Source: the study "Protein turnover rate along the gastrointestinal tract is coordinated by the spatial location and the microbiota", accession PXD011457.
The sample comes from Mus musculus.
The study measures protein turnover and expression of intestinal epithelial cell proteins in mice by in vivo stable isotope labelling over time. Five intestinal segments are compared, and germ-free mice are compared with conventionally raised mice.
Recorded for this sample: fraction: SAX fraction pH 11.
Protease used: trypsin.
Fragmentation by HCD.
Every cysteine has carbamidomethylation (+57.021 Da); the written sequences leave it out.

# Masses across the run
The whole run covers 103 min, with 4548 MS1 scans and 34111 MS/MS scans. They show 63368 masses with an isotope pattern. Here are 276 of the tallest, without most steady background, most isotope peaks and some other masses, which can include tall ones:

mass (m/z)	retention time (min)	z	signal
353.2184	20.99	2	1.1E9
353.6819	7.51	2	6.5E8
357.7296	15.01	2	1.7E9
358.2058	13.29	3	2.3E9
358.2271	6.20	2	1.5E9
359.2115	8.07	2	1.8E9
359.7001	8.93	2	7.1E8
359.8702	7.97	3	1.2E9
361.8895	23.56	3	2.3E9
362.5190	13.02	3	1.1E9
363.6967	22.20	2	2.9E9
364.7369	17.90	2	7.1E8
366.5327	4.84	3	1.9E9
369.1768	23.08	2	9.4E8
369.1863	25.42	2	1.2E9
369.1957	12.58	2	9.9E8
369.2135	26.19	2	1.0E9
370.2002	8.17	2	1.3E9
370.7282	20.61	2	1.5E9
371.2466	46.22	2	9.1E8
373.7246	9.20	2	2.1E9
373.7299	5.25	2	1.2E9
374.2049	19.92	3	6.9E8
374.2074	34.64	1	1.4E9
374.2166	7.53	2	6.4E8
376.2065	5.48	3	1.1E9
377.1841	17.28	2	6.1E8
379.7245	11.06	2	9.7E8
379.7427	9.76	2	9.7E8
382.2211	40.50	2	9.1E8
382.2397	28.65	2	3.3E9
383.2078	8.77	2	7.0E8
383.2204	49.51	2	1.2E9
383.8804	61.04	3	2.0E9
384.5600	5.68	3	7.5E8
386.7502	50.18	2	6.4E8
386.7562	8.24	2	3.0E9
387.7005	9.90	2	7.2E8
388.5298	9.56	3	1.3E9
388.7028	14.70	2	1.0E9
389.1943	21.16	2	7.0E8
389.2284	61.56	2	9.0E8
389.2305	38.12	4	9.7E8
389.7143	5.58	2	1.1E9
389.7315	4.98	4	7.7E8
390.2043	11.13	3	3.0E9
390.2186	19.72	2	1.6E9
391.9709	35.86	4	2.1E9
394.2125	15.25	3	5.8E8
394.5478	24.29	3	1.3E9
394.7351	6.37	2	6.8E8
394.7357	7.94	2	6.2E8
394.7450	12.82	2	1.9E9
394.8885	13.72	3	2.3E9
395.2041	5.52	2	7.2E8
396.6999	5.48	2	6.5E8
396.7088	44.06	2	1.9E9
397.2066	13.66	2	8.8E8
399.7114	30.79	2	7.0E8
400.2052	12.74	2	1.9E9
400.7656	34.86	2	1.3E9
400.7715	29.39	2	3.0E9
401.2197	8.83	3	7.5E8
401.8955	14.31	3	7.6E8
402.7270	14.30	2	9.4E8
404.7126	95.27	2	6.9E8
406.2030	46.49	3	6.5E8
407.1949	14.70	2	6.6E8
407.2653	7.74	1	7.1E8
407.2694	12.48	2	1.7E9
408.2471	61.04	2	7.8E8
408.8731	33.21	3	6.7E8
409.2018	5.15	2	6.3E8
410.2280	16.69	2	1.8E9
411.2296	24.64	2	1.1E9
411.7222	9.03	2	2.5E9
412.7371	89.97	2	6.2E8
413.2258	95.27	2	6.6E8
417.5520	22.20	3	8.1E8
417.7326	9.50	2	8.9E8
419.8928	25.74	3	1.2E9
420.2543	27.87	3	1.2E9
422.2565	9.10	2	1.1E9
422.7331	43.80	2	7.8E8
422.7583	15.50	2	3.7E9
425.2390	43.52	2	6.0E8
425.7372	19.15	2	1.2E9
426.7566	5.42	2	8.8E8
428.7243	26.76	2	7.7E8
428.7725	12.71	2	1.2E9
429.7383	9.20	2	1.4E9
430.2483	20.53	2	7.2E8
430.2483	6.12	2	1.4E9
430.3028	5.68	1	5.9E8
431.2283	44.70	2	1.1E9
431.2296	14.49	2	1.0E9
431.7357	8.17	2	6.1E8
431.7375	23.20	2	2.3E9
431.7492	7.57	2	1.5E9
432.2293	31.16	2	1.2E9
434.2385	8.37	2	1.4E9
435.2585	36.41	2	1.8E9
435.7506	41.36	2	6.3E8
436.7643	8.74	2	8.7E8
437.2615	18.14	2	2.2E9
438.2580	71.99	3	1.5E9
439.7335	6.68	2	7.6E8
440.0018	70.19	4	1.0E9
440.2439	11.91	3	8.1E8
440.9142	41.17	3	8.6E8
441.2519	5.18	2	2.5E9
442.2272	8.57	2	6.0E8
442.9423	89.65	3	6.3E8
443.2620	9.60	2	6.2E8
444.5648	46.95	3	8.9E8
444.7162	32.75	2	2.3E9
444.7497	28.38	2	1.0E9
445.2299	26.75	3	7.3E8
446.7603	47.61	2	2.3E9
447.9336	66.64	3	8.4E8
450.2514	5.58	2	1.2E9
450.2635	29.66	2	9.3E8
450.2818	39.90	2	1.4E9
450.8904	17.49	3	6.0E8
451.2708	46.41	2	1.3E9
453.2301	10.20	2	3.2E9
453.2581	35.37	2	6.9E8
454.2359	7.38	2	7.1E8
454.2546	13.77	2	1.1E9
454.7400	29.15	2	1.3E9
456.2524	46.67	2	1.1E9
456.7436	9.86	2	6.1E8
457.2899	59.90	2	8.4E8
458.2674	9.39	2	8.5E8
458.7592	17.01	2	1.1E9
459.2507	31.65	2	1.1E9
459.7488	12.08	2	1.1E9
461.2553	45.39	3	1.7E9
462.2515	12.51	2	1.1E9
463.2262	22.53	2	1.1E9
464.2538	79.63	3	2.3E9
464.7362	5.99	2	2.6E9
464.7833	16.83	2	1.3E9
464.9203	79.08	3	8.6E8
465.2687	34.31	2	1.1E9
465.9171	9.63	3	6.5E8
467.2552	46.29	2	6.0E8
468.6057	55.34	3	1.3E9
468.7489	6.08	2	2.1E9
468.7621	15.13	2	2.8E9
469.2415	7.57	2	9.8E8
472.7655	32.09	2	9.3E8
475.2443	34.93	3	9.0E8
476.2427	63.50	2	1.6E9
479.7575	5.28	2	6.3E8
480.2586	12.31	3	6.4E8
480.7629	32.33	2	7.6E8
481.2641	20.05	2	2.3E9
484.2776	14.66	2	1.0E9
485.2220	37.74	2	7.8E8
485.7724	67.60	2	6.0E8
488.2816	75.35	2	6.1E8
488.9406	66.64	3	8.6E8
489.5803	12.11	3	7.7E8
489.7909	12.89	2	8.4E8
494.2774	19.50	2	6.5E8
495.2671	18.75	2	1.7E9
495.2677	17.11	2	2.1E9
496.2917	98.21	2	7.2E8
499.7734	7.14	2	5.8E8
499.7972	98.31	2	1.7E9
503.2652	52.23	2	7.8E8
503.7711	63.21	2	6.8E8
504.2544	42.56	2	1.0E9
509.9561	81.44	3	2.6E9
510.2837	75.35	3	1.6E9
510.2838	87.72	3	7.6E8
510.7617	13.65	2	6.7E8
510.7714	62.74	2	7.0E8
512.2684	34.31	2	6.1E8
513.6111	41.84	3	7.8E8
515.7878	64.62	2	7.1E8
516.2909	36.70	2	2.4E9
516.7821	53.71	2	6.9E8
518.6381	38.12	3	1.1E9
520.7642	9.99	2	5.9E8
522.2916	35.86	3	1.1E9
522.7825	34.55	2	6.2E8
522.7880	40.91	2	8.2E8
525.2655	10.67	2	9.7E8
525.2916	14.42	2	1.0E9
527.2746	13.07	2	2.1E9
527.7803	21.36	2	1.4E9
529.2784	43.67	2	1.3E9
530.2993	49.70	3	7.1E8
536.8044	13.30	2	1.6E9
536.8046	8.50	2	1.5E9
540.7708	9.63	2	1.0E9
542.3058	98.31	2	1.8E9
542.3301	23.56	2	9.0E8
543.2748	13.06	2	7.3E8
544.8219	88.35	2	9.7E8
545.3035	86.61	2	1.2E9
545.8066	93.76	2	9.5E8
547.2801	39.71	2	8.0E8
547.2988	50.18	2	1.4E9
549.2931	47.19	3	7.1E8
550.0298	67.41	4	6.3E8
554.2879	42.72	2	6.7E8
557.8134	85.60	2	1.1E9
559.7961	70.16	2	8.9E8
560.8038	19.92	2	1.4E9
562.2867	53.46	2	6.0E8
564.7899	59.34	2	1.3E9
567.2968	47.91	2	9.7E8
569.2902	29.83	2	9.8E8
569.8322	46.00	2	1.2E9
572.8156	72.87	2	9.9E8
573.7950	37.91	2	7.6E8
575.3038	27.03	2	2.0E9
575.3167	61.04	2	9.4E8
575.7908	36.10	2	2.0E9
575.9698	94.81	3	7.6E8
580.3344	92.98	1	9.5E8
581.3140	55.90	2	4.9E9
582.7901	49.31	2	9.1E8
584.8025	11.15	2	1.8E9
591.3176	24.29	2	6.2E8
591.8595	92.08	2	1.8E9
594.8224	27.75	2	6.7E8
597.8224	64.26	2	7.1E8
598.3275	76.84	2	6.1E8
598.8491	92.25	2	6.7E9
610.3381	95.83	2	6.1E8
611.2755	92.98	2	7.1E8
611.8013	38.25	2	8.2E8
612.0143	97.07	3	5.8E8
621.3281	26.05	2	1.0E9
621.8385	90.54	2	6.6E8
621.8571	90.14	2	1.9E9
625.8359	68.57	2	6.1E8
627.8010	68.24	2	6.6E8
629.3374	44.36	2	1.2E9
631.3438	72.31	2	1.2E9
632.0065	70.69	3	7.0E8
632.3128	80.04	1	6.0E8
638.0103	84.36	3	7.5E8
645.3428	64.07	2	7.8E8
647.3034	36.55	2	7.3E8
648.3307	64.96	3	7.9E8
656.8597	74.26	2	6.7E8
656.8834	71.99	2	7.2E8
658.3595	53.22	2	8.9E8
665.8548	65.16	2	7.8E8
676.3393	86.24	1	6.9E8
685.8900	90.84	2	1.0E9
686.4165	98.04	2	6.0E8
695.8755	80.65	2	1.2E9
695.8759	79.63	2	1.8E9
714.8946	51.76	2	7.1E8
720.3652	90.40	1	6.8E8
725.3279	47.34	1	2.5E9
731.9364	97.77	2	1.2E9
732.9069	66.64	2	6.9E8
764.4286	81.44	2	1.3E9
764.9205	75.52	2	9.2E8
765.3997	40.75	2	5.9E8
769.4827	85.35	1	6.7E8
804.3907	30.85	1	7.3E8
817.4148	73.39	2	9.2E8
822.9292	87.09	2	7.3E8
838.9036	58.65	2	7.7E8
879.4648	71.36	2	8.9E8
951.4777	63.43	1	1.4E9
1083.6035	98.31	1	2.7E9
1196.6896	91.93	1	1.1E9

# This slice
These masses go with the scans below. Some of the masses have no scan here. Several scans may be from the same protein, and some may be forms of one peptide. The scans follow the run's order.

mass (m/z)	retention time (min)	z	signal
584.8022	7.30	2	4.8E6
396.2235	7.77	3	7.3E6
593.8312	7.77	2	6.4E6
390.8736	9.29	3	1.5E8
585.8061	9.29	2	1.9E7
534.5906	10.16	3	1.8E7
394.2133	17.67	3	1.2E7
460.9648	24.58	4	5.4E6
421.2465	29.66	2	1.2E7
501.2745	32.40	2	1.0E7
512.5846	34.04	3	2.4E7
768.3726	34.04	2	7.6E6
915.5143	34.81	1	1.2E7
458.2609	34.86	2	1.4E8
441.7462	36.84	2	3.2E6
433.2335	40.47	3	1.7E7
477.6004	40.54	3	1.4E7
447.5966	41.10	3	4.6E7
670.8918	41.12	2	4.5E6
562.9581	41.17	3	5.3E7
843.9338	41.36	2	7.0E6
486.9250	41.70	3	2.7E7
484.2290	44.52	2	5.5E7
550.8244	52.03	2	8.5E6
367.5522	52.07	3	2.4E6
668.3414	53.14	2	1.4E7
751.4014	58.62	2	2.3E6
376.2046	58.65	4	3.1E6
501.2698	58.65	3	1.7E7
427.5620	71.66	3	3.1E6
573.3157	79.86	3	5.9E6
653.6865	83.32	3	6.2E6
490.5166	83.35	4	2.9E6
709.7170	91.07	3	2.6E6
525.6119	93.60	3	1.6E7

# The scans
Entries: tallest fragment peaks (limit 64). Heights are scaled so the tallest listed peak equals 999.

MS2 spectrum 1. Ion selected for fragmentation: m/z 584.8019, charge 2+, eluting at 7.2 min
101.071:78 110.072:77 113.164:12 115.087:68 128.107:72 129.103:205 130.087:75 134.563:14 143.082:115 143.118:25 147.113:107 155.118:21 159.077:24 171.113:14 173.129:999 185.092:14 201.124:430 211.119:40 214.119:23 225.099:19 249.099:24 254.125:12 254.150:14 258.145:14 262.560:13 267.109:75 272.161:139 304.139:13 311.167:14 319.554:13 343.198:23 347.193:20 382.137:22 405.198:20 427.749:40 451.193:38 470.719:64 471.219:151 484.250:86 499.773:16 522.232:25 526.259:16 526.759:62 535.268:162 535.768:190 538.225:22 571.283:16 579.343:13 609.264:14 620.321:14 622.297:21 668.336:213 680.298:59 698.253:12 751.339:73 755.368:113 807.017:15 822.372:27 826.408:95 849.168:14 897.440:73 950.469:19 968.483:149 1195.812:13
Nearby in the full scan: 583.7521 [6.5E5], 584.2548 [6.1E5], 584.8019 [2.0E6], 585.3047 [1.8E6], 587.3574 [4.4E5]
Ions assigned:
147.113,y1
347.193,y3
484.250,y4
571.283,y5
668.336,y6
755.368,y7
826.408,y8
897.440,y9
968.483,y10
201.124,b2
272.161,b3
343.198,b4
129.103,y1-H2O
130.087,y1-NH3
405.198,y8-NH3^2
950.469,y10-H2O
254.150,b3-H2O
173.129,a2
115.087,AA-CO internal
143.082,AA internal
143.118,VA-CO internal
159.077,AS internal
171.113,VA internal
185.092,SP internal
214.119,AAA internal
225.099,SH internal
249.099,HE-H2O internal
267.109,HE internal
451.193,PSHE internal
522.232,PSHEA internal
110.072,imm(H)
Possible identities:
* TVAAASPSHEAK | 0.99

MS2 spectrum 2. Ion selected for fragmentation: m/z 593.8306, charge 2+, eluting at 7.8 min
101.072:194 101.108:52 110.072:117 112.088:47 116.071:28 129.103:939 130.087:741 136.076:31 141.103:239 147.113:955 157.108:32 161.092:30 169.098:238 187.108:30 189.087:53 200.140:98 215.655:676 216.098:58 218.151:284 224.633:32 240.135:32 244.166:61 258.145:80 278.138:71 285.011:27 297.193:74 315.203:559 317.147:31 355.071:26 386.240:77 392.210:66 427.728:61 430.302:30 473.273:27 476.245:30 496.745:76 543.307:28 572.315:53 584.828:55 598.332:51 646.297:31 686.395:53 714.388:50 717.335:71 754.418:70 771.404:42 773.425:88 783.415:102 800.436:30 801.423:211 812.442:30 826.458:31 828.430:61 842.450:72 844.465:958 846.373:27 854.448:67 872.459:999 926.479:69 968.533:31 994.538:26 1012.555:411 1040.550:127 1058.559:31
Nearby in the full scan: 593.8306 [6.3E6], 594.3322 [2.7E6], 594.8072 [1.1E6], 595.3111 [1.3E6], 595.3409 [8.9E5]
Ions assigned:
147.113,y1
218.151,y2
315.203,y3
386.240,y4
473.273,y5
543.307,y11^2
189.087,b2
317.147,b3
572.315,b5
714.388,b7
801.423,b8
872.459,b9
1040.550,b11
129.103,y1-H2O
130.087,y1-NH3
200.140,y2-H2O
297.193,y3-H2O
754.418,y8-NH3
783.415,b8-H2O
392.210,b8-H2O^2
854.448,b9-H2O
427.728,b9-H2O^2
161.092,a2
686.395,a7
773.425,a8
844.465,a9
1012.555,a11
584.828,p-H2O^2
141.103,AP-CO internal
169.098,AP internal
216.098,SQ internal
240.135,APA internal
101.072,imm(Q)
101.108,imm(K)
112.088,imm(R-NH3)
Possible identities:
* TSQVRAASAPAK | 0.99

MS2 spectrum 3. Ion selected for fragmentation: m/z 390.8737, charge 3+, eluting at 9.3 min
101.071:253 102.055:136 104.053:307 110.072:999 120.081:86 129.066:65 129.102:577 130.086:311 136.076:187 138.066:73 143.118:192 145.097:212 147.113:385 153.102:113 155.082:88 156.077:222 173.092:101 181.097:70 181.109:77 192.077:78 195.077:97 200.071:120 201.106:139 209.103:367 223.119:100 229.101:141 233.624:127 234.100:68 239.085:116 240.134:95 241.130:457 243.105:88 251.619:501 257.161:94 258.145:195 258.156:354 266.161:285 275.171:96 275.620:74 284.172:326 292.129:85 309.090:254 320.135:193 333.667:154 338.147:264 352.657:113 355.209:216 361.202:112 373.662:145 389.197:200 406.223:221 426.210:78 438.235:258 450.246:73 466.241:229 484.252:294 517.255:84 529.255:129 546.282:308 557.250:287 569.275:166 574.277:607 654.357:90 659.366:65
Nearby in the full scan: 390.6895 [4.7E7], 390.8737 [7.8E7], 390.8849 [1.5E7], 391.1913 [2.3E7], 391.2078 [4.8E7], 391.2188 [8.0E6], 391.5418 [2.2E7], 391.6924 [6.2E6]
Ions assigned:
147.113,y1
284.172,y2
355.209,y3
484.252,y4
654.357,y6
258.156,b2
389.197,b3
517.255,b4
574.277,b5
129.102,y1-H2O
130.086,y1-NH3
266.161,y2-H2O
466.241,y4-H2O
233.624,y4-H2O^2
241.130,b2-NH3
557.250,b5-NH3
361.202,a3
546.282,a5
181.109,AH-CO internal
209.103,AH internal
320.135,EAH-H2O internal
338.147,EAH internal
101.071,imm(Q)
102.055,imm(E)
104.053,imm(M)
110.072,imm(H)
Possible identities:
* TRMQGLEAHK | 0.99

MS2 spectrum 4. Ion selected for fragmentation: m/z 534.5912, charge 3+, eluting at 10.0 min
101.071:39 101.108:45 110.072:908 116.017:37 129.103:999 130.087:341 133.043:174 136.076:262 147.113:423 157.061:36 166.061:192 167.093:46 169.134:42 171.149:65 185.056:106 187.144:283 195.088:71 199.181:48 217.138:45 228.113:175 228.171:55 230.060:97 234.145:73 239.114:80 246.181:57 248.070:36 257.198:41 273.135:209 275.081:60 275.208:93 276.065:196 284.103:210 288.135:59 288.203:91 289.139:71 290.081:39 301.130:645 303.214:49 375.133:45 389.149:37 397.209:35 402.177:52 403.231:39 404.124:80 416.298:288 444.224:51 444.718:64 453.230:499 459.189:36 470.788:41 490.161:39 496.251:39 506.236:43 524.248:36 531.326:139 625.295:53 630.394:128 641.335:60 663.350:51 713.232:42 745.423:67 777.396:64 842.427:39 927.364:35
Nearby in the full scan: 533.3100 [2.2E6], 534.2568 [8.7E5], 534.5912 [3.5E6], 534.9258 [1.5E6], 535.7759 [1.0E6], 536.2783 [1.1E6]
Ions assigned: none
Possible identities: none found

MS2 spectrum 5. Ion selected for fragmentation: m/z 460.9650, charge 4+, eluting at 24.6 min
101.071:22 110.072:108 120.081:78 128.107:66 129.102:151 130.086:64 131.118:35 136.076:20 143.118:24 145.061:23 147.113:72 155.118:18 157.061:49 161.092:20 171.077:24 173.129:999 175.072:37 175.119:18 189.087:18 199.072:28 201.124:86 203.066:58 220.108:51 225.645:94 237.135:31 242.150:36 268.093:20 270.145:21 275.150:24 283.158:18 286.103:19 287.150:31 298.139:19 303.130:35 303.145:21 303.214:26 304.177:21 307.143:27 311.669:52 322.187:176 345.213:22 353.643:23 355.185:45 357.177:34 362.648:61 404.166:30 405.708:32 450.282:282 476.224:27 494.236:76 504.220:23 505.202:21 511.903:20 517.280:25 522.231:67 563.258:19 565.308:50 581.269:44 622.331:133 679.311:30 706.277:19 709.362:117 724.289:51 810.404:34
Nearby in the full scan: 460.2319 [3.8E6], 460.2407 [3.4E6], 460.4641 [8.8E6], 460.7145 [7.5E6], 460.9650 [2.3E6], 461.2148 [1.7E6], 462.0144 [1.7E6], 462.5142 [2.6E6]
Ions assigned: none
Possible identities: unassigned

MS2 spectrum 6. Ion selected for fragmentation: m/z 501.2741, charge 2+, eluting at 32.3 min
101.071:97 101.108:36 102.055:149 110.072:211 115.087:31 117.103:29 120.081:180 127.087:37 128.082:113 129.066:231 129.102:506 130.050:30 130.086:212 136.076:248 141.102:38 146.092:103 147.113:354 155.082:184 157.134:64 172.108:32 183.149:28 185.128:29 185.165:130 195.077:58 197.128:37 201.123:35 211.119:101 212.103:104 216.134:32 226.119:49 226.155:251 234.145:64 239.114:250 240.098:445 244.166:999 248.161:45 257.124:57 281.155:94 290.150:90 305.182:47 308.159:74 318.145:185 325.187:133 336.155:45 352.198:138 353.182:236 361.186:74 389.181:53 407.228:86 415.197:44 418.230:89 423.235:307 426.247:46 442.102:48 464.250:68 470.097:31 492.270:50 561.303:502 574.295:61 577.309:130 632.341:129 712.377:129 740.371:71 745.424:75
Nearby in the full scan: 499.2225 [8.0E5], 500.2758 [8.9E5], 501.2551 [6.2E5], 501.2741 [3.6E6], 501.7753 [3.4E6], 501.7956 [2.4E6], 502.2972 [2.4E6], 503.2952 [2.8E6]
Ions assigned:
147.113,y1
244.166,y2
407.228,y3
464.250,y4
561.303,y5
281.155,y5^2
632.341,y6
745.424,y7
257.124,b2
129.102,y1-H2O
130.086,y1-NH3
226.155,y2-H2O
308.159,y6-NH3^2
239.114,b2-H2O
240.098,b2-NH3
352.198,b3-H2O
353.182,b3-NH3
423.235,b4-H2O
577.309,b6-H2O
740.371,b7-H2O
101.071,a1
492.270,p-H2O^2
127.087,PG-CO internal
155.082,PG internal
157.134,LA-CO internal
185.128,LA internal
226.119,APG internal
318.145,PGY internal
389.181,APGY internal
415.197,PGYP internal
101.108,imm(K)
136.076,imm(Y)
Possible identities:
* QQLAPGYPK | 0.99

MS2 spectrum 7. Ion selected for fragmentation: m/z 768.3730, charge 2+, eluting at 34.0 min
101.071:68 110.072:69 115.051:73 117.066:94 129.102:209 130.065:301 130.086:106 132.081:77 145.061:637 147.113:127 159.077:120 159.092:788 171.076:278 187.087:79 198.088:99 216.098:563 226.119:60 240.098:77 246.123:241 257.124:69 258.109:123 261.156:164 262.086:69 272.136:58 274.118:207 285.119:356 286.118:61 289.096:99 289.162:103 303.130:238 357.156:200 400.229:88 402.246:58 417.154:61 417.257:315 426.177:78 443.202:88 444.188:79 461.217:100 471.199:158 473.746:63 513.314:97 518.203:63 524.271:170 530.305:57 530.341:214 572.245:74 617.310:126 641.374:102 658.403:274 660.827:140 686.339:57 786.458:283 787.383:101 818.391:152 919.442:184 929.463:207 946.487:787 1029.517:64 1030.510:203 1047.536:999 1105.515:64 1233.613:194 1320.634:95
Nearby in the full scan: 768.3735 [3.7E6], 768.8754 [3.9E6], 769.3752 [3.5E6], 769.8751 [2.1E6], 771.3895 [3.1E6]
Ions assigned:
147.113,y1
261.156,y2
417.257,y3
530.341,y4
658.403,y5
786.458,y6
946.487,y7
473.746,y7^2
1047.536,y8
524.271,y8^2
1233.613,y9
617.310,y9^2
660.827,y10^2
145.061,b2
216.098,b3
303.130,b4
129.102,y1-H2O
130.086,y1-NH3
400.229,y3-NH3
513.314,y4-NH3
641.374,y5-NH3
929.463,y7-NH3
1029.517,y8-H2O
1030.510,y8-NH3
198.088,b3-H2O
285.119,b4-H2O
471.199,b5-H2O
572.245,b6-H2O
117.066,a2
159.077,AS internal
246.123,SW-CO internal
257.124,QQ internal
262.086,TC internal
274.118,SW internal
289.096,CQ internal
417.154,CQQ internal
518.203,TCQQ internal
101.071,imm(Q)
159.092,imm(W)
Possible identities:
* SGASWTCQQLRNK | 0.99

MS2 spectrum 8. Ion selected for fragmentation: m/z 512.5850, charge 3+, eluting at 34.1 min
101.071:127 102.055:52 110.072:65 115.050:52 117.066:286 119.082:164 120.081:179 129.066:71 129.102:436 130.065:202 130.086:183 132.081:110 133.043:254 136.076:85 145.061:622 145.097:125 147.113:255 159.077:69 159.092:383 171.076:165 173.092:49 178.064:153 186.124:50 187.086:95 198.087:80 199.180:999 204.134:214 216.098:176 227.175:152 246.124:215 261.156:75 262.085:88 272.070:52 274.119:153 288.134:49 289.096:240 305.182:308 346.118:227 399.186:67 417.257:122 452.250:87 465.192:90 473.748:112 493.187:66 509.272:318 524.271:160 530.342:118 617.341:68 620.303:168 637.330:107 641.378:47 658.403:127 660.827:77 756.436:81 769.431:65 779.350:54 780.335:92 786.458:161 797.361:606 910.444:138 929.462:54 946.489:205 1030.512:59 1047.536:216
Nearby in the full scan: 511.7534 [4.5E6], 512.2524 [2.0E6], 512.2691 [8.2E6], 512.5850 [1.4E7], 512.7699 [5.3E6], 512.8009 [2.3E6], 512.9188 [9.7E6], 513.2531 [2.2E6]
Same neutral mass as scan 7, in a different charge state and at about the same time. The peaks in common include scan 7's y4, y5, y6, y7, y7^2, y8, y8^2 and y10^2.
Ions assigned:
147.113,y1
261.156,y2
417.257,y3
530.342,y4
658.403,y5
786.458,y6
946.489,y7
473.748,y7^2
1047.536,y8
524.271,y8^2
660.827,y10^2
145.061,b2
216.098,b3
129.102,y1-H2O
130.086,y1-NH3
641.378,y5-NH3
769.431,y6-NH3
929.462,y7-NH3
1030.512,y8-NH3
198.087,b3-H2O
117.066,a2
101.071,imm(Q)
133.043,imm(C(cam))
159.092,imm(W)
Possible identities:
* SGASWTCQQLRNK | 0.99
Looks chimeric with: IICQGFTGK [z=2] - y2 204.134, b2 227.175, y3 305.182, y4 452.250, y5 509.272, y6 637.330, y7 797.361, y8 910.444

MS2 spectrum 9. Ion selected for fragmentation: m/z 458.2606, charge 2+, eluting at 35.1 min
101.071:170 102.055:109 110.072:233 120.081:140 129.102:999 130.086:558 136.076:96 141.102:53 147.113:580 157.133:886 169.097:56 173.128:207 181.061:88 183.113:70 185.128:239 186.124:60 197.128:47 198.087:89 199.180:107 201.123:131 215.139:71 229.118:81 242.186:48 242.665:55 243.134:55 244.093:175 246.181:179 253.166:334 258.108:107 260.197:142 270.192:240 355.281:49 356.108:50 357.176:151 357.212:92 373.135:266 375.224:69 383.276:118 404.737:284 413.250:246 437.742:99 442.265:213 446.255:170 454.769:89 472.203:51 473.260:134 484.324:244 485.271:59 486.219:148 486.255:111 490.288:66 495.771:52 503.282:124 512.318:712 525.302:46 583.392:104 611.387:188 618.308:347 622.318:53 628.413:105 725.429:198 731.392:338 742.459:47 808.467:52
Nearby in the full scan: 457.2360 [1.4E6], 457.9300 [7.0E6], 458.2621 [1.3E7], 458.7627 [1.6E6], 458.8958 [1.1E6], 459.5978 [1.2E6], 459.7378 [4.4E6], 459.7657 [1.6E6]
Ions assigned:
147.113,y1
246.181,y2
375.224,y3
503.282,y4
618.308,y5
731.392,y6
185.128,b2
129.102,y1-H2O
130.086,y1-NH3
357.212,y3-H2O
485.271,y4-H2O
486.255,y4-NH3
157.133,a2
357.176,IDQ internal
373.135,DQE internal
472.203,DQEV internal
486.219,IDQE internal
101.071,imm(Q)
102.055,imm(E)
Possible identities:
* ALIDQEVK | 0.99

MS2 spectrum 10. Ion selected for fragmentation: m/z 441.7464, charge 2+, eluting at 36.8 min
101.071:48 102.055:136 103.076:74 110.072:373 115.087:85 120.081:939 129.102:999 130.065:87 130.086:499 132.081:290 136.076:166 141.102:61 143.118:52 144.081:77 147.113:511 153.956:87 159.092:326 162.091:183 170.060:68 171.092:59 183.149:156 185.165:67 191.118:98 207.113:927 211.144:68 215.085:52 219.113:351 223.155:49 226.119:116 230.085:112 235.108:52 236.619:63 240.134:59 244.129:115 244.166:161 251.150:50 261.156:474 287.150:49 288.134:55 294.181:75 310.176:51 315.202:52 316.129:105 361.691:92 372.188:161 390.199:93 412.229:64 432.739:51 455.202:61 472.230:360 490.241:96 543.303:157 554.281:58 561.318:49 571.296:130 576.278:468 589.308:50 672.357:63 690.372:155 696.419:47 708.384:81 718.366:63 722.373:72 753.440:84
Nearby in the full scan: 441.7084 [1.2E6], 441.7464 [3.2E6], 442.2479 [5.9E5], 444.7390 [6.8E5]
Ions assigned:
147.113,y1
294.181,y2
696.419,y5
753.440,y6
490.241,b4
589.308,b5
129.102,y1-H2O
130.086,y1-NH3
316.129,b3-H2O
472.230,b4-H2O
236.619,b4-H2O^2
571.296,b5-H2O
718.366,b6-H2O
102.055,a1
561.318,a5
432.739,p-H2O^2
120.081,imm(F)
Possible identities:
* EGFRVFK | 0.99

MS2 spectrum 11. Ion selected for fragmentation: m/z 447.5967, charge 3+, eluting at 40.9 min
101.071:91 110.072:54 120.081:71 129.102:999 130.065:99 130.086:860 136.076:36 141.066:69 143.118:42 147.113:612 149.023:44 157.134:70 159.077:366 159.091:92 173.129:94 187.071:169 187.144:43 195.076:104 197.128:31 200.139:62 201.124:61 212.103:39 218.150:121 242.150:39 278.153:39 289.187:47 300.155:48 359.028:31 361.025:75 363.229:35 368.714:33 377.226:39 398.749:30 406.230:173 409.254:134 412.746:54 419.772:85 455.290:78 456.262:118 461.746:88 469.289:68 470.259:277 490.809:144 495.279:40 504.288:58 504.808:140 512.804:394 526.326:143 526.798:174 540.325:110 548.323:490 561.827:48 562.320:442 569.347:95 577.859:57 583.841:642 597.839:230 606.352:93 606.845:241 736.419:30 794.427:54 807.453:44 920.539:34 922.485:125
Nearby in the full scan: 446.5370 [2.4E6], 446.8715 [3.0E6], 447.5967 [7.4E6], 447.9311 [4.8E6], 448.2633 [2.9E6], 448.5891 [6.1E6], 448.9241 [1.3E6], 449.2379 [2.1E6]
Ions assigned:
147.113,y1
218.150,y2
289.187,y3
577.859,y10^2
409.254,y11^3
187.071,b2
300.155,b3
406.230,b7^2
470.259,b8^2
526.798,b9^2
562.320,b10^2
597.839,b11^2
129.102,y1-H2O
130.086,y1-NH3
200.139,y2-H2O
201.124,y2-NH3
512.804,y9-NH3^2
569.347,y10-NH3^2
794.427,b7-NH3
922.485,b8-NH3
461.746,b8-NH3^2
159.077,a2
242.150,LQ internal
469.289,ALQR internal
101.071,imm(Q)
Possible identities:
* DALQRARQIAAK | 0.99

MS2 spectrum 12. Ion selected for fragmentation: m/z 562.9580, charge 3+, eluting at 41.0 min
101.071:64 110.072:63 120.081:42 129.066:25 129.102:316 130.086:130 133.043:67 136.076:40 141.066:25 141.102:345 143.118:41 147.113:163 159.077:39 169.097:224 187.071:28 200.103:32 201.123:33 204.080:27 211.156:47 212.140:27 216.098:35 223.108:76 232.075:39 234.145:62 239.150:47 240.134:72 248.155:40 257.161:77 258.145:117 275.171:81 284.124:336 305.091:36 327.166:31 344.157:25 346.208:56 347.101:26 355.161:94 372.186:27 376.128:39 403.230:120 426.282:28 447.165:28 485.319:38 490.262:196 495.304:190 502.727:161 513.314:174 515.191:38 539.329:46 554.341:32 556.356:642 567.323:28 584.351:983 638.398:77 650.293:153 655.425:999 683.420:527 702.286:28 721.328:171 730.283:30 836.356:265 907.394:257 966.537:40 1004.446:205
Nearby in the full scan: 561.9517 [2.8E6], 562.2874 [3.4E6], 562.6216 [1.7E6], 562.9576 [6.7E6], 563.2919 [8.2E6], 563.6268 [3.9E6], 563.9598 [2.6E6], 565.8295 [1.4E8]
Ions assigned:
147.113,y1
275.171,y2
346.208,y3
403.230,y4
490.262,y5
650.293,y6
721.328,y7
836.356,y8
907.394,y9
1004.446,y10
502.727,y10^2
426.282,b4
513.314,b5
257.161,b5^2
584.351,b6
683.420,b7
966.537,b10
129.102,y1-H2O
130.086,y1-NH3
258.145,y2-NH3
239.150,b2-NH3
120.081,b2-NH3^2
495.304,b5-H2O
248.155,b5-H2O^2
567.323,b6-NH3
485.319,a5
556.356,a6
655.425,a7
129.066,GA internal
141.066,SA-H2O internal
141.102,PA-CO internal
159.077,SA internal
169.097,PA internal
187.071,AD internal
200.103,AQ internal
201.123,LS internal
204.080,AC-CO internal
216.098,SGA internal
232.075,AC internal
284.124,PAD internal
305.091,CSG internal
344.157,SGAQ internal
347.101,DAC internal
355.161,PADA internal
376.128,ACSG internal
515.191,PADAC internal
101.071,imm(Q)
133.043,imm(C(cam))
Possible identities:
* RVGLSAVPADACSGAQK | 0.99

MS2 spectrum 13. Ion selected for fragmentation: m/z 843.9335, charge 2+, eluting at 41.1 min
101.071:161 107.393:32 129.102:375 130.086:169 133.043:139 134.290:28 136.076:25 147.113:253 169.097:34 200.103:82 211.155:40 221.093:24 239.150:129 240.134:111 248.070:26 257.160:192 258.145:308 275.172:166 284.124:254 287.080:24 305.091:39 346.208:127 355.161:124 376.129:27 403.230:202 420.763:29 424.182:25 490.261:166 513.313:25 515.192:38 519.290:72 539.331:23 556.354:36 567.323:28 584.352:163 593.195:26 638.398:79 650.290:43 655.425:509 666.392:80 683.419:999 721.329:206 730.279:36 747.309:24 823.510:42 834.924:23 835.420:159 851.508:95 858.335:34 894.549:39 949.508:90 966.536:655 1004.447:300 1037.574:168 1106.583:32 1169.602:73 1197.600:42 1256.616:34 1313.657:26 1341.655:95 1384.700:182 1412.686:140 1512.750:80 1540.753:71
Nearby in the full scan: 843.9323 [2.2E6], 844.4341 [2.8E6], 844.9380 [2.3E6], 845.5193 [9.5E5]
Same neutral mass as scan 12, at another charge and at about the same time. The peaks in common include scan 12's y1, y2, y3, y4, y5, y6, y7 and y10.
Ions assigned:
147.113,y1
275.172,y2
346.208,y3
403.230,y4
490.261,y5
650.290,y6
721.329,y7
1004.447,y10
513.313,b5
584.352,b6
683.419,b7
851.508,b9
966.536,b10
1037.574,b11
519.290,b11^2
1197.600,b12
1341.655,b14
1412.686,b15
1540.753,b16
129.102,y1-H2O
130.086,y1-NH3
257.160,y2-H2O
258.145,y2-NH3
1512.750,y16-H2O
239.150,b2-NH3
567.323,b6-NH3
666.392,b7-NH3
949.508,b10-NH3
556.354,a6
655.425,a7
823.510,a9
1169.602,a12
1313.657,a14
1384.700,a15
834.924,p-H2O^2
835.420,p-NH3^2
169.097,PA internal
200.103,AQ internal
248.070,CS internal
284.124,PAD internal
287.080,CSG-H2O internal
305.091,CSG internal
355.161,PADA internal
376.129,ACSG internal
515.192,PADAC internal
101.071,imm(Q)
133.043,imm(C(cam))
Possible identities:
* RVGLSAVPADACSGAQK | 0.99

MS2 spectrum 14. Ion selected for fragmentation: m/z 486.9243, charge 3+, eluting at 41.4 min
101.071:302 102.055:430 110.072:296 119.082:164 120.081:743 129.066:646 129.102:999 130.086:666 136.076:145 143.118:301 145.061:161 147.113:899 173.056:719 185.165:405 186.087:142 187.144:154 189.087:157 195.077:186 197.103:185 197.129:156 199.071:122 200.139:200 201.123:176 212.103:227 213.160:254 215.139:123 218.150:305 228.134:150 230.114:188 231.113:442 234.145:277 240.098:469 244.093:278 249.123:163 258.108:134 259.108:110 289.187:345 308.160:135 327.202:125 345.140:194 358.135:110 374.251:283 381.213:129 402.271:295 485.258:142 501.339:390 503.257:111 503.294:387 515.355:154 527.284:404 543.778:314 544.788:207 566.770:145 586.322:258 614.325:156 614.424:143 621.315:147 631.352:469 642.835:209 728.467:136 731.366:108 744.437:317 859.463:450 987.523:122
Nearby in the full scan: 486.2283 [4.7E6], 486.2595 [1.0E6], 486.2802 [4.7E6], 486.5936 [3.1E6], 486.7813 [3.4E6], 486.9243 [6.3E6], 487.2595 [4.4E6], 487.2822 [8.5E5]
Ions assigned:
147.113,y1
374.251,y3
503.294,y4
631.352,y5
744.437,y6
859.463,y7
987.523,y8
544.788,y9^2
258.108,b2
129.102,y1-H2O
130.086,y1-NH3
614.325,y5-NH3
485.258,y8-H2O^2
240.098,b2-H2O
102.055,a1
230.114,a2
345.140,TQD internal
101.071,imm(Q)
Possible identities:
* EQLTQDLQEARK | 0.98

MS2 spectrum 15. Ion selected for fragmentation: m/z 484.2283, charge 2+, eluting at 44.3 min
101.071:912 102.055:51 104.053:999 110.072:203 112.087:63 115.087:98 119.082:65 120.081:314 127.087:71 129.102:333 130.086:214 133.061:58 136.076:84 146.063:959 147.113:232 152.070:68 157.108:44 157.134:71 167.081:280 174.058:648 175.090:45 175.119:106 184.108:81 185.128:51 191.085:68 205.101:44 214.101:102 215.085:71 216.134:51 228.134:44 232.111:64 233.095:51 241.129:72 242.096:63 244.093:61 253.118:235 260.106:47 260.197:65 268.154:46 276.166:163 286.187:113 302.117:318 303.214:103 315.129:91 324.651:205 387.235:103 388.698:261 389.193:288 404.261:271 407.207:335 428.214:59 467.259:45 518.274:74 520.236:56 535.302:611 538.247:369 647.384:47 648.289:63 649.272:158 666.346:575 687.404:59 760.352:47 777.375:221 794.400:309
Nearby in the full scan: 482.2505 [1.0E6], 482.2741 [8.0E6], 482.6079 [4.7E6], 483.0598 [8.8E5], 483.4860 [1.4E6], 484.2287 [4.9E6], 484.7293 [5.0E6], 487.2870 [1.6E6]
Ions assigned:
147.113,y1
303.214,y2
404.261,y3
535.302,y4
268.154,y4^2
666.346,y5
794.400,y6
174.058,b1
302.117,b2
129.102,y1-H2O
130.086,y1-NH3
286.187,y2-NH3
387.235,y3-NH3
518.274,y4-NH3
777.375,y6-NH3
388.698,y6-H2O^2
389.193,y6-NH3^2
146.063,a1
205.101,MT-CO internal
215.085,MT-H2O internal
232.111,QM-CO internal
233.095,MT internal
260.106,QM internal
520.236,MMTR internal
101.071,imm(Q)
104.053,imm(M)
112.087,imm(R-NH3)
Possible identities:
* [+42.0106]-MQMMTRK | 0.99

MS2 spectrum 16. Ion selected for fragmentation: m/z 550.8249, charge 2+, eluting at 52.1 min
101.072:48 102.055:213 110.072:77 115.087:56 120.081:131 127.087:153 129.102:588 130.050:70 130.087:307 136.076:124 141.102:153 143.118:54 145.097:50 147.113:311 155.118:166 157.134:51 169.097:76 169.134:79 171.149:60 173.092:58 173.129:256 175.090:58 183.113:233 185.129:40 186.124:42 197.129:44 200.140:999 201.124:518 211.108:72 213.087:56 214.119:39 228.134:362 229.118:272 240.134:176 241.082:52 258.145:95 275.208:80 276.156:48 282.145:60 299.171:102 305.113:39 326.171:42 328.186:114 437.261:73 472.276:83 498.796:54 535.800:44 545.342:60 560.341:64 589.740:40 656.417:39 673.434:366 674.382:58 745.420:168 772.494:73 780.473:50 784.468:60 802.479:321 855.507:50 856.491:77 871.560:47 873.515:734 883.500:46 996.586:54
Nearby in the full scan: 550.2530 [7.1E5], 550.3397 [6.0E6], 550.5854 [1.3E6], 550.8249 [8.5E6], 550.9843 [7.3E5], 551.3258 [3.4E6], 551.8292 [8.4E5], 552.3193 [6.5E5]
Ions assigned:
147.113,y1
673.434,y6
802.479,y7
873.515,y8
437.261,y8^2
228.134,b2
299.171,b3
129.102,y1-H2O
130.087,y1-NH3
784.468,y7-H2O
855.507,y8-H2O
856.491,y8-NH3
211.108,b2-NH3
282.145,b3-NH3
200.140,a2
157.134,LA-CO internal
173.129,SL-CO internal
183.113,SL-H2O internal
185.129,LA internal
201.124,SL internal
102.055,imm(E)
Possible identities:
* NLAEGLRSLK | 0.90
Looks chimeric with: DIVVLGVEKK [z=2] - b2 229.118, y2 275.208, b3 328.186, y5 560.341, y7 772.494, y8 871.560

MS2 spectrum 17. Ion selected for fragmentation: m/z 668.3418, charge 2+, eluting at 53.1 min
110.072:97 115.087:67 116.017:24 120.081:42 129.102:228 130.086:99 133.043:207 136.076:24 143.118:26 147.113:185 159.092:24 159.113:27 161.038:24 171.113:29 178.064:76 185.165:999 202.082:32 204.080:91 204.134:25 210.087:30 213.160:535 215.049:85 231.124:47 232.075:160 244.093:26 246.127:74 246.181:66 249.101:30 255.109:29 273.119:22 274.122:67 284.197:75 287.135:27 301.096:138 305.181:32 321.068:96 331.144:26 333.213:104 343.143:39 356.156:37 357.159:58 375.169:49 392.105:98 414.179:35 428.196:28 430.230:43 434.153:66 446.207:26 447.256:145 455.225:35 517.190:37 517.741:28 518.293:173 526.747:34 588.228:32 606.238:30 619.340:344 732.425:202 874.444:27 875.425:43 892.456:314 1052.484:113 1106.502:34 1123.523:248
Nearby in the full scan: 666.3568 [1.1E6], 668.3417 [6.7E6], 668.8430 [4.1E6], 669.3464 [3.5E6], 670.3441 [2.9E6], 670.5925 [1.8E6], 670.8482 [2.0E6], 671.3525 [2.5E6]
Ions assigned:
147.113,y1
246.181,y2
333.213,y3
447.256,y4
518.293,y5
619.340,y6
732.425,y7
892.456,y8
1052.484,y9
526.747,y9^2
1123.523,y10
213.160,b2
284.197,b3
129.102,y1-H2O
130.086,y1-NH3
430.230,y4-NH3
874.444,y8-H2O
875.425,y8-NH3
517.741,y9-H2O^2
1106.502,y10-NH3
185.165,a2
143.118,VA-CO internal
171.113,VA internal
202.082,NS internal
204.080,AC-CO internal
232.075,AC internal
246.127,CL-CO internal
255.109,ANS-H2O internal
273.119,ANS internal
274.122,CL internal
287.135,TAN internal
321.068,CC internal
331.144,VAC internal
357.159,CLT-H2O internal
375.169,CLT internal
392.105,ACC internal
434.153,CCL internal
446.207,CLTA internal
133.043,imm(C(cam))
Possible identities:
* LVACCLTANSVK | 0.99

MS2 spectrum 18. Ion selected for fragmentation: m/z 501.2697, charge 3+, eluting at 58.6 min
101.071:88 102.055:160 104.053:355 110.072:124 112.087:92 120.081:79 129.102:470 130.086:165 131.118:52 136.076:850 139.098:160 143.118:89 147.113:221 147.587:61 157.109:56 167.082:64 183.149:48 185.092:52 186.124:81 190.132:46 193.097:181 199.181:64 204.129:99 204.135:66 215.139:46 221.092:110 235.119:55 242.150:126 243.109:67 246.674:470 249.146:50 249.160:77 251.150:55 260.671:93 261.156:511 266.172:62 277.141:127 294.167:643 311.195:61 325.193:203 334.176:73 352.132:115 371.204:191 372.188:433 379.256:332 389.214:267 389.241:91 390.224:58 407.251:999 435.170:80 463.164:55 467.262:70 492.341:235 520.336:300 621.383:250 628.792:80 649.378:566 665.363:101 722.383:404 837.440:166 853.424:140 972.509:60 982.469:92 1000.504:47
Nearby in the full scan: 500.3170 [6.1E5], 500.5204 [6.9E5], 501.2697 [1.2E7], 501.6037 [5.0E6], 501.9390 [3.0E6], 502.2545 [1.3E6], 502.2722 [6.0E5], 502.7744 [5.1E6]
Ions assigned:
147.113,y1
204.135,y2
261.156,y3
389.214,y4
665.363,y6
722.383,y7
853.424,y8
982.469,y9
294.167,b2
147.587,b2^2
407.251,b3
204.129,b3^2
520.336,b4
260.671,b4^2
649.378,b5
325.193,b5^2
837.440,b7
1000.504,b8
129.102,y1-H2O
130.086,y1-NH3
186.124,y2-H2O
371.204,y4-H2O
372.188,y4-NH3
277.141,b2-NH3
389.241,b3-H2O
390.224,b3-NH3
266.172,a2
379.256,a3
492.341,a4
621.383,a5
972.509,a8
193.097,GY-CO internal
221.092,GY internal
242.150,LQ internal
243.109,QGG internal
251.150,HL internal
334.176,GYL internal
352.132,MGY internal
101.071,imm(Q)
102.055,imm(E)
104.053,imm(M)
110.072,imm(H)
112.087,imm(R-NH3)
136.076,imm(Y)
Possible identities:
* RHLIEMGYLQGGK | 0.99

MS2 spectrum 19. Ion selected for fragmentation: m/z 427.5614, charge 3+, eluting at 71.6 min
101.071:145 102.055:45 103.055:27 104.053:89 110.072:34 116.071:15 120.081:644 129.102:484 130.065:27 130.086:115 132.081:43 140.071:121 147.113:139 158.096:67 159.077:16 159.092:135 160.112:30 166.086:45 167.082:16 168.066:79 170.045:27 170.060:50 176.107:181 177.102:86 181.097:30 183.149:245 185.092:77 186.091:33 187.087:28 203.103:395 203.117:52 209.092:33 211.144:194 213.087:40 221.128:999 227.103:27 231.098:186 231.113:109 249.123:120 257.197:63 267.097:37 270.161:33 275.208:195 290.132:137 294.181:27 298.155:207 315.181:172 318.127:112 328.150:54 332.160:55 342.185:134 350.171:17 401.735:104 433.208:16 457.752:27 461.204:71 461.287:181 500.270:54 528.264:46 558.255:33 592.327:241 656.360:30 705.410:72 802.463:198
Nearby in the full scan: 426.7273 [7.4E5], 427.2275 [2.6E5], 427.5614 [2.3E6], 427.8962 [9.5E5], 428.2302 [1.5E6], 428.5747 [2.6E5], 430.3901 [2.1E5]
Ions assigned:
147.113,y1
275.208,y2
461.287,y3
592.327,y4
705.410,y5
802.463,y6
401.735,y6^2
249.123,b2
350.171,b3
129.102,y1-H2O
130.086,y1-NH3
257.197,y2-H2O
231.113,b2-H2O
332.160,b3-H2O
461.204,b4-H2O
558.255,b5-H2O
221.128,a2
183.149,PI-CO internal
203.103,TE-CO internal
209.092,EP-H2O internal
211.144,PI internal
213.087,TE-H2O internal
227.103,EP internal
231.098,TE internal
290.132,MW-CO internal
315.181,WK internal
318.127,MW internal
328.150,TEP internal
342.185,PIM internal
528.264,PIMW internal
656.360,PIMWK internal
102.055,imm(E)
104.053,imm(M)
120.081,imm(F)
159.092,imm(W)
Possible identities:
* TFTEPIMWKK | 0.99

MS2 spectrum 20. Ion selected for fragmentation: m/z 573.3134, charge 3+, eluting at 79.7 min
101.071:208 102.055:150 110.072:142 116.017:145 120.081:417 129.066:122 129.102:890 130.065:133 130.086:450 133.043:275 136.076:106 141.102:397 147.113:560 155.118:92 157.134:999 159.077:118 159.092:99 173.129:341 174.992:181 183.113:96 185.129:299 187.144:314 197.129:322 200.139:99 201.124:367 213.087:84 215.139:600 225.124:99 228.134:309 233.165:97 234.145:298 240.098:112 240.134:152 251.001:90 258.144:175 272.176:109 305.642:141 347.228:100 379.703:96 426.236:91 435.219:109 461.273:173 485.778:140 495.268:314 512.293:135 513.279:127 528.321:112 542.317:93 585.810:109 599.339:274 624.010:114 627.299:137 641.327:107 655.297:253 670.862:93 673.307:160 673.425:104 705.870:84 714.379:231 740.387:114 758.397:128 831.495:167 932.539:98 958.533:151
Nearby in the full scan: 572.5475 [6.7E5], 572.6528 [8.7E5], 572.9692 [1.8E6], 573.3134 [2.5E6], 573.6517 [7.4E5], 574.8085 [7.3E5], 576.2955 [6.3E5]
Ions assigned:
147.113,y1
234.145,y2
347.228,y3
461.273,y4
673.425,y6
831.495,y8
932.539,y9
513.279,b4
673.307,b5
129.102,y1-H2O
130.086,y1-NH3
225.124,b2-H2O
495.268,b4-H2O
655.297,b5-H2O
435.219,b7-H2O^2
102.055,a1
215.139,a2
240.134,GTV-H2O internal
258.144,GTV internal
133.043,imm(C(cam))
Possible identities:
* EINRCITGTVLNISK | 0.99

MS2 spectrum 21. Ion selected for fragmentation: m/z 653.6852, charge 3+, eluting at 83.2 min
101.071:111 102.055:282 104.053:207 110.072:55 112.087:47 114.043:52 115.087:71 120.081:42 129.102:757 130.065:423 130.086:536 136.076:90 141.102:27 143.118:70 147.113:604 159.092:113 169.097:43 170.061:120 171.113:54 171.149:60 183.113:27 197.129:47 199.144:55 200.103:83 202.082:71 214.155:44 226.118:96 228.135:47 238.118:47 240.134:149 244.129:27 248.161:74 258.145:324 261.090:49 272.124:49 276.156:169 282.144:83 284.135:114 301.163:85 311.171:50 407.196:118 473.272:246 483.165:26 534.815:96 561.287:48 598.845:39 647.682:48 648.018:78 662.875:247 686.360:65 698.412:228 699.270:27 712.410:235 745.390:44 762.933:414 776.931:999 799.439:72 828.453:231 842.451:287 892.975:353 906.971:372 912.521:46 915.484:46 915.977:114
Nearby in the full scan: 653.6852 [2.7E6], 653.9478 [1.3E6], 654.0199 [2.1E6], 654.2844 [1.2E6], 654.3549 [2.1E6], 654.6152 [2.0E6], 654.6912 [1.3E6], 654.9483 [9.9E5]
Ions assigned:
147.113,y1
276.156,y2
407.196,y3
301.163,b3
686.360,b7
799.439,b8
912.521,b9
534.815,b10^2
598.845,b11^2
662.875,b13^2
712.410,b14^2
776.931,b15^2
842.451,b16^2
906.971,b17^2
129.102,y1-H2O
130.086,y1-NH3
258.145,y2-H2O
284.135,b3-NH3
647.682,p-H2O^3
143.118,VA-CO internal
171.113,VA internal
200.103,AQ internal
228.135,AGV internal
261.090,EM internal
101.071,imm(Q)
102.055,imm(E)
104.053,imm(M)
112.087,imm(R-NH3)
648.018,p-H2O^3 iso1
Possible identities:
* SGRVAQSILRQAGVEMEK | 0.99

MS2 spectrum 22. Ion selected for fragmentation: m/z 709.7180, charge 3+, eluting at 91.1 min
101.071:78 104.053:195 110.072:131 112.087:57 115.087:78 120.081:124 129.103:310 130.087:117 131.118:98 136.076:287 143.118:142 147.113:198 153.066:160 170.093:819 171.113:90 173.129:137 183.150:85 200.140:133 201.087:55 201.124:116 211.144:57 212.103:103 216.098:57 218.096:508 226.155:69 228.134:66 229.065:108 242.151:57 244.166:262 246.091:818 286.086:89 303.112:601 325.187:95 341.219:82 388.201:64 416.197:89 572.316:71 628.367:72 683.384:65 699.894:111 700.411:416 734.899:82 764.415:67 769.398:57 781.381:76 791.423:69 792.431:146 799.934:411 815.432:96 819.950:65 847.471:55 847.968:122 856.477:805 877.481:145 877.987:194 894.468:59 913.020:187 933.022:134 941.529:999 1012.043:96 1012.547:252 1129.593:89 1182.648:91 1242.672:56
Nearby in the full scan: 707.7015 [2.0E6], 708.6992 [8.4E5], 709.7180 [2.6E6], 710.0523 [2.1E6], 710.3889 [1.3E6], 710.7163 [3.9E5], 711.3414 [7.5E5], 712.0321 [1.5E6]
Ions assigned:
147.113,y1
244.166,y2
700.411,y6
815.432,y7
1129.593,y11
1242.672,y12
699.894,y13^2
764.415,y14^2
799.934,y15^2
856.477,y16^2
913.020,y17^2
941.529,y18^2
246.091,b2
303.112,b3
416.197,b4
129.103,y1-H2O
130.087,y1-NH3
226.155,y2-H2O
683.384,y6-NH3
791.423,y15-NH3^2
847.471,y16-H2O^2
847.968,y16-NH3^2
933.022,y18-NH3^2
229.065,b2-NH3
286.086,b3-NH3
218.096,a2
388.201,a4
143.118,GI-CO internal
171.113,GI internal
173.129,TV-CO internal
201.087,AE internal
201.124,TV internal
216.098,GGT internal
228.134,IGG internal
104.053,imm(M)
112.087,imm(R-NH3)
Possible identities:
* NMGIIAERIGGTVDNSVRPK | 0.99

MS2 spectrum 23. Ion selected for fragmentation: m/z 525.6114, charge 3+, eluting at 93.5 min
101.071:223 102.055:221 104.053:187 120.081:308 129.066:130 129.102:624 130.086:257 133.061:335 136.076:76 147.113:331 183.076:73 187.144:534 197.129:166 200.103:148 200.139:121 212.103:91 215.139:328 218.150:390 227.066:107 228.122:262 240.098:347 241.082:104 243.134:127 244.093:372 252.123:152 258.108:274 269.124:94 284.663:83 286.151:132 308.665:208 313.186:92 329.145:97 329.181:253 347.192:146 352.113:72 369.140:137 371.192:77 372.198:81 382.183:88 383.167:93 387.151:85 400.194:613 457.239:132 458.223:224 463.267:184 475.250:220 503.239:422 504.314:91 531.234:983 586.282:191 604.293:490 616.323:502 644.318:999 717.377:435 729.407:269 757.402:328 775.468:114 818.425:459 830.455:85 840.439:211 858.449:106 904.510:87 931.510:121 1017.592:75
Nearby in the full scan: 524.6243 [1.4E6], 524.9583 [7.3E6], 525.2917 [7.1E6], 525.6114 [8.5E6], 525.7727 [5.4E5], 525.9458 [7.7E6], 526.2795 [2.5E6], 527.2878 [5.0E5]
Ions assigned:
147.113,y1
218.150,y2
347.192,y3
475.250,y4
604.293,y5
717.377,y6
818.425,y7
931.510,y8
286.151,b2
400.194,b3
531.234,b4
644.318,b5
757.402,b6
858.449,b7
129.102,y1-H2O
130.086,y1-NH3
200.139,y2-H2O
329.181,y3-H2O
457.239,y4-H2O
458.223,y4-NH3
586.282,y5-H2O
269.124,b2-NH3
382.183,b3-H2O
383.167,b3-NH3
840.439,b7-H2O
102.055,a1
372.198,a3
503.239,a4
616.323,a5
729.407,a6
830.455,a7
187.144,LT-CO internal
197.129,LT-H2O internal
215.139,LT internal
240.098,EQ-H2O internal
243.134,LE internal
258.108,EQ internal
329.145,QEA internal
369.140,EQE-H2O internal
371.192,LEQ internal
387.151,EQE internal
101.071,imm(Q)
104.053,imm(M)
Possible identities:
* ERNMLLTLEQEAK | 0.99
Looks chimeric with: DQIAQLEASLSAAKK [z=3] - b2 244.093, y5 504.314, y8 775.468, y9 904.510, y10 1017.592

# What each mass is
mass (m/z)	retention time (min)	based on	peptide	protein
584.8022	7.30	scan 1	TVAAASPSHEAK	Acad10
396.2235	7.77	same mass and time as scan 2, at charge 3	TSQVRAASAPAK	Tcof1
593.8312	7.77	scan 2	TSQVRAASAPAK	Tcof1
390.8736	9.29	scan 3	TRMQGLEAHK	Slc25a1
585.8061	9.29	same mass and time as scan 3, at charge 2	TRMQGLEAHK	Slc25a1
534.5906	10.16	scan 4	unknown	-
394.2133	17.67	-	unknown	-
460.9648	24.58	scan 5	unknown	-
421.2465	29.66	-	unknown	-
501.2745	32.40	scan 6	QQLAPGYPK	Tcof1
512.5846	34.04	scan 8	SGASWTCQQLRNK	Mrpl47
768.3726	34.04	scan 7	SGASWTCQQLRNK	Mrpl47
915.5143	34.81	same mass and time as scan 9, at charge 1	ALIDQEVK	Lypla1
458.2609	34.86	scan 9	ALIDQEVK	Lypla1
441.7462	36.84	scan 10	EGFRVFK	Acad10
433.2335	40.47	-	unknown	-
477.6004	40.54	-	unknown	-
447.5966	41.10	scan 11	DALQRARQIAAK	Fubp1
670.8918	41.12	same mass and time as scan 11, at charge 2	DALQRARQIAAK	Fubp1
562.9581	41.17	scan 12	RVGLSAVPADACSGAQK	Cmas
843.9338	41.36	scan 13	RVGLSAVPADACSGAQK	Cmas
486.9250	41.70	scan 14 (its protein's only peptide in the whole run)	EQLTQDLQEARK	Gripap1 (rests on one peptide)
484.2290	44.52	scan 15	[+42.0106]-MQMMTRK	Ano6
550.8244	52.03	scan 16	NLAEGLRSLK	Nlrc4
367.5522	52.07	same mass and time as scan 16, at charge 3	NLAEGLRSLK	Nlrc4
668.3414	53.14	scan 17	LVACCLTANSVK	Nlrc4
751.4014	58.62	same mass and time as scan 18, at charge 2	RHLIEMGYLQGGK	Cmas
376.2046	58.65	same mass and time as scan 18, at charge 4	RHLIEMGYLQGGK	Cmas
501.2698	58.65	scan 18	RHLIEMGYLQGGK	Cmas
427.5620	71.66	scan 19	TFTEPIMWKK	Nlrc4
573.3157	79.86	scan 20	EINRCITGTVLNISK	Rsl1d1
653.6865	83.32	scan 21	SGRVAQSILRQAGVEMEK	Parp9
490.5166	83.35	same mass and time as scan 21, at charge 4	SGRVAQSILRQAGVEMEK	Parp9
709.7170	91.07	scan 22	NMGIIAERIGGTVDNSVRPK	Ano6
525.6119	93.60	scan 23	ERNMLLTLEQEAK	Mrpl47

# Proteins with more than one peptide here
- Scans 1 and 10: 2 peptides of Acyl-CoA dehydrogenase family member 10 (Acad10, Q8K370). These scans cover residues 600-606 and 638-649 of its 1069 residues.
- Scans 2 and 6: 2 peptides of Treacle protein (Tcof1, O08784). These scans cover residues 781-792 and 977-985 of its 1320 residues.
- Scans 7, 8 and 23: 2 peptides of Large ribosomal subunit protein uL29m (Mrpl47, Q8K2Y7). These scans cover residues 83-95 and 110-122 of its 252 residues.
- Scans 12, 13 and 18: 2 peptides of N-acylneuraminate cytidylyltransferase (Cmas, Q99KK2). These scans cover residues 220-232 and 381-397 of its 432 residues.
- Scans 15 and 22: 2 peptides of Anoctamin-6 (Ano6, Q6P9J9). These scans cover residues 1-7 and 890-909 of its 911 residues.
- Scans 16, 17 and 19: 3 peptides of NLR family CARD domain-containing protein 4 (Nlrc4, Q3UP24). These scans cover residues 133-142, 782-791 and 827-838 of its 1024 residues.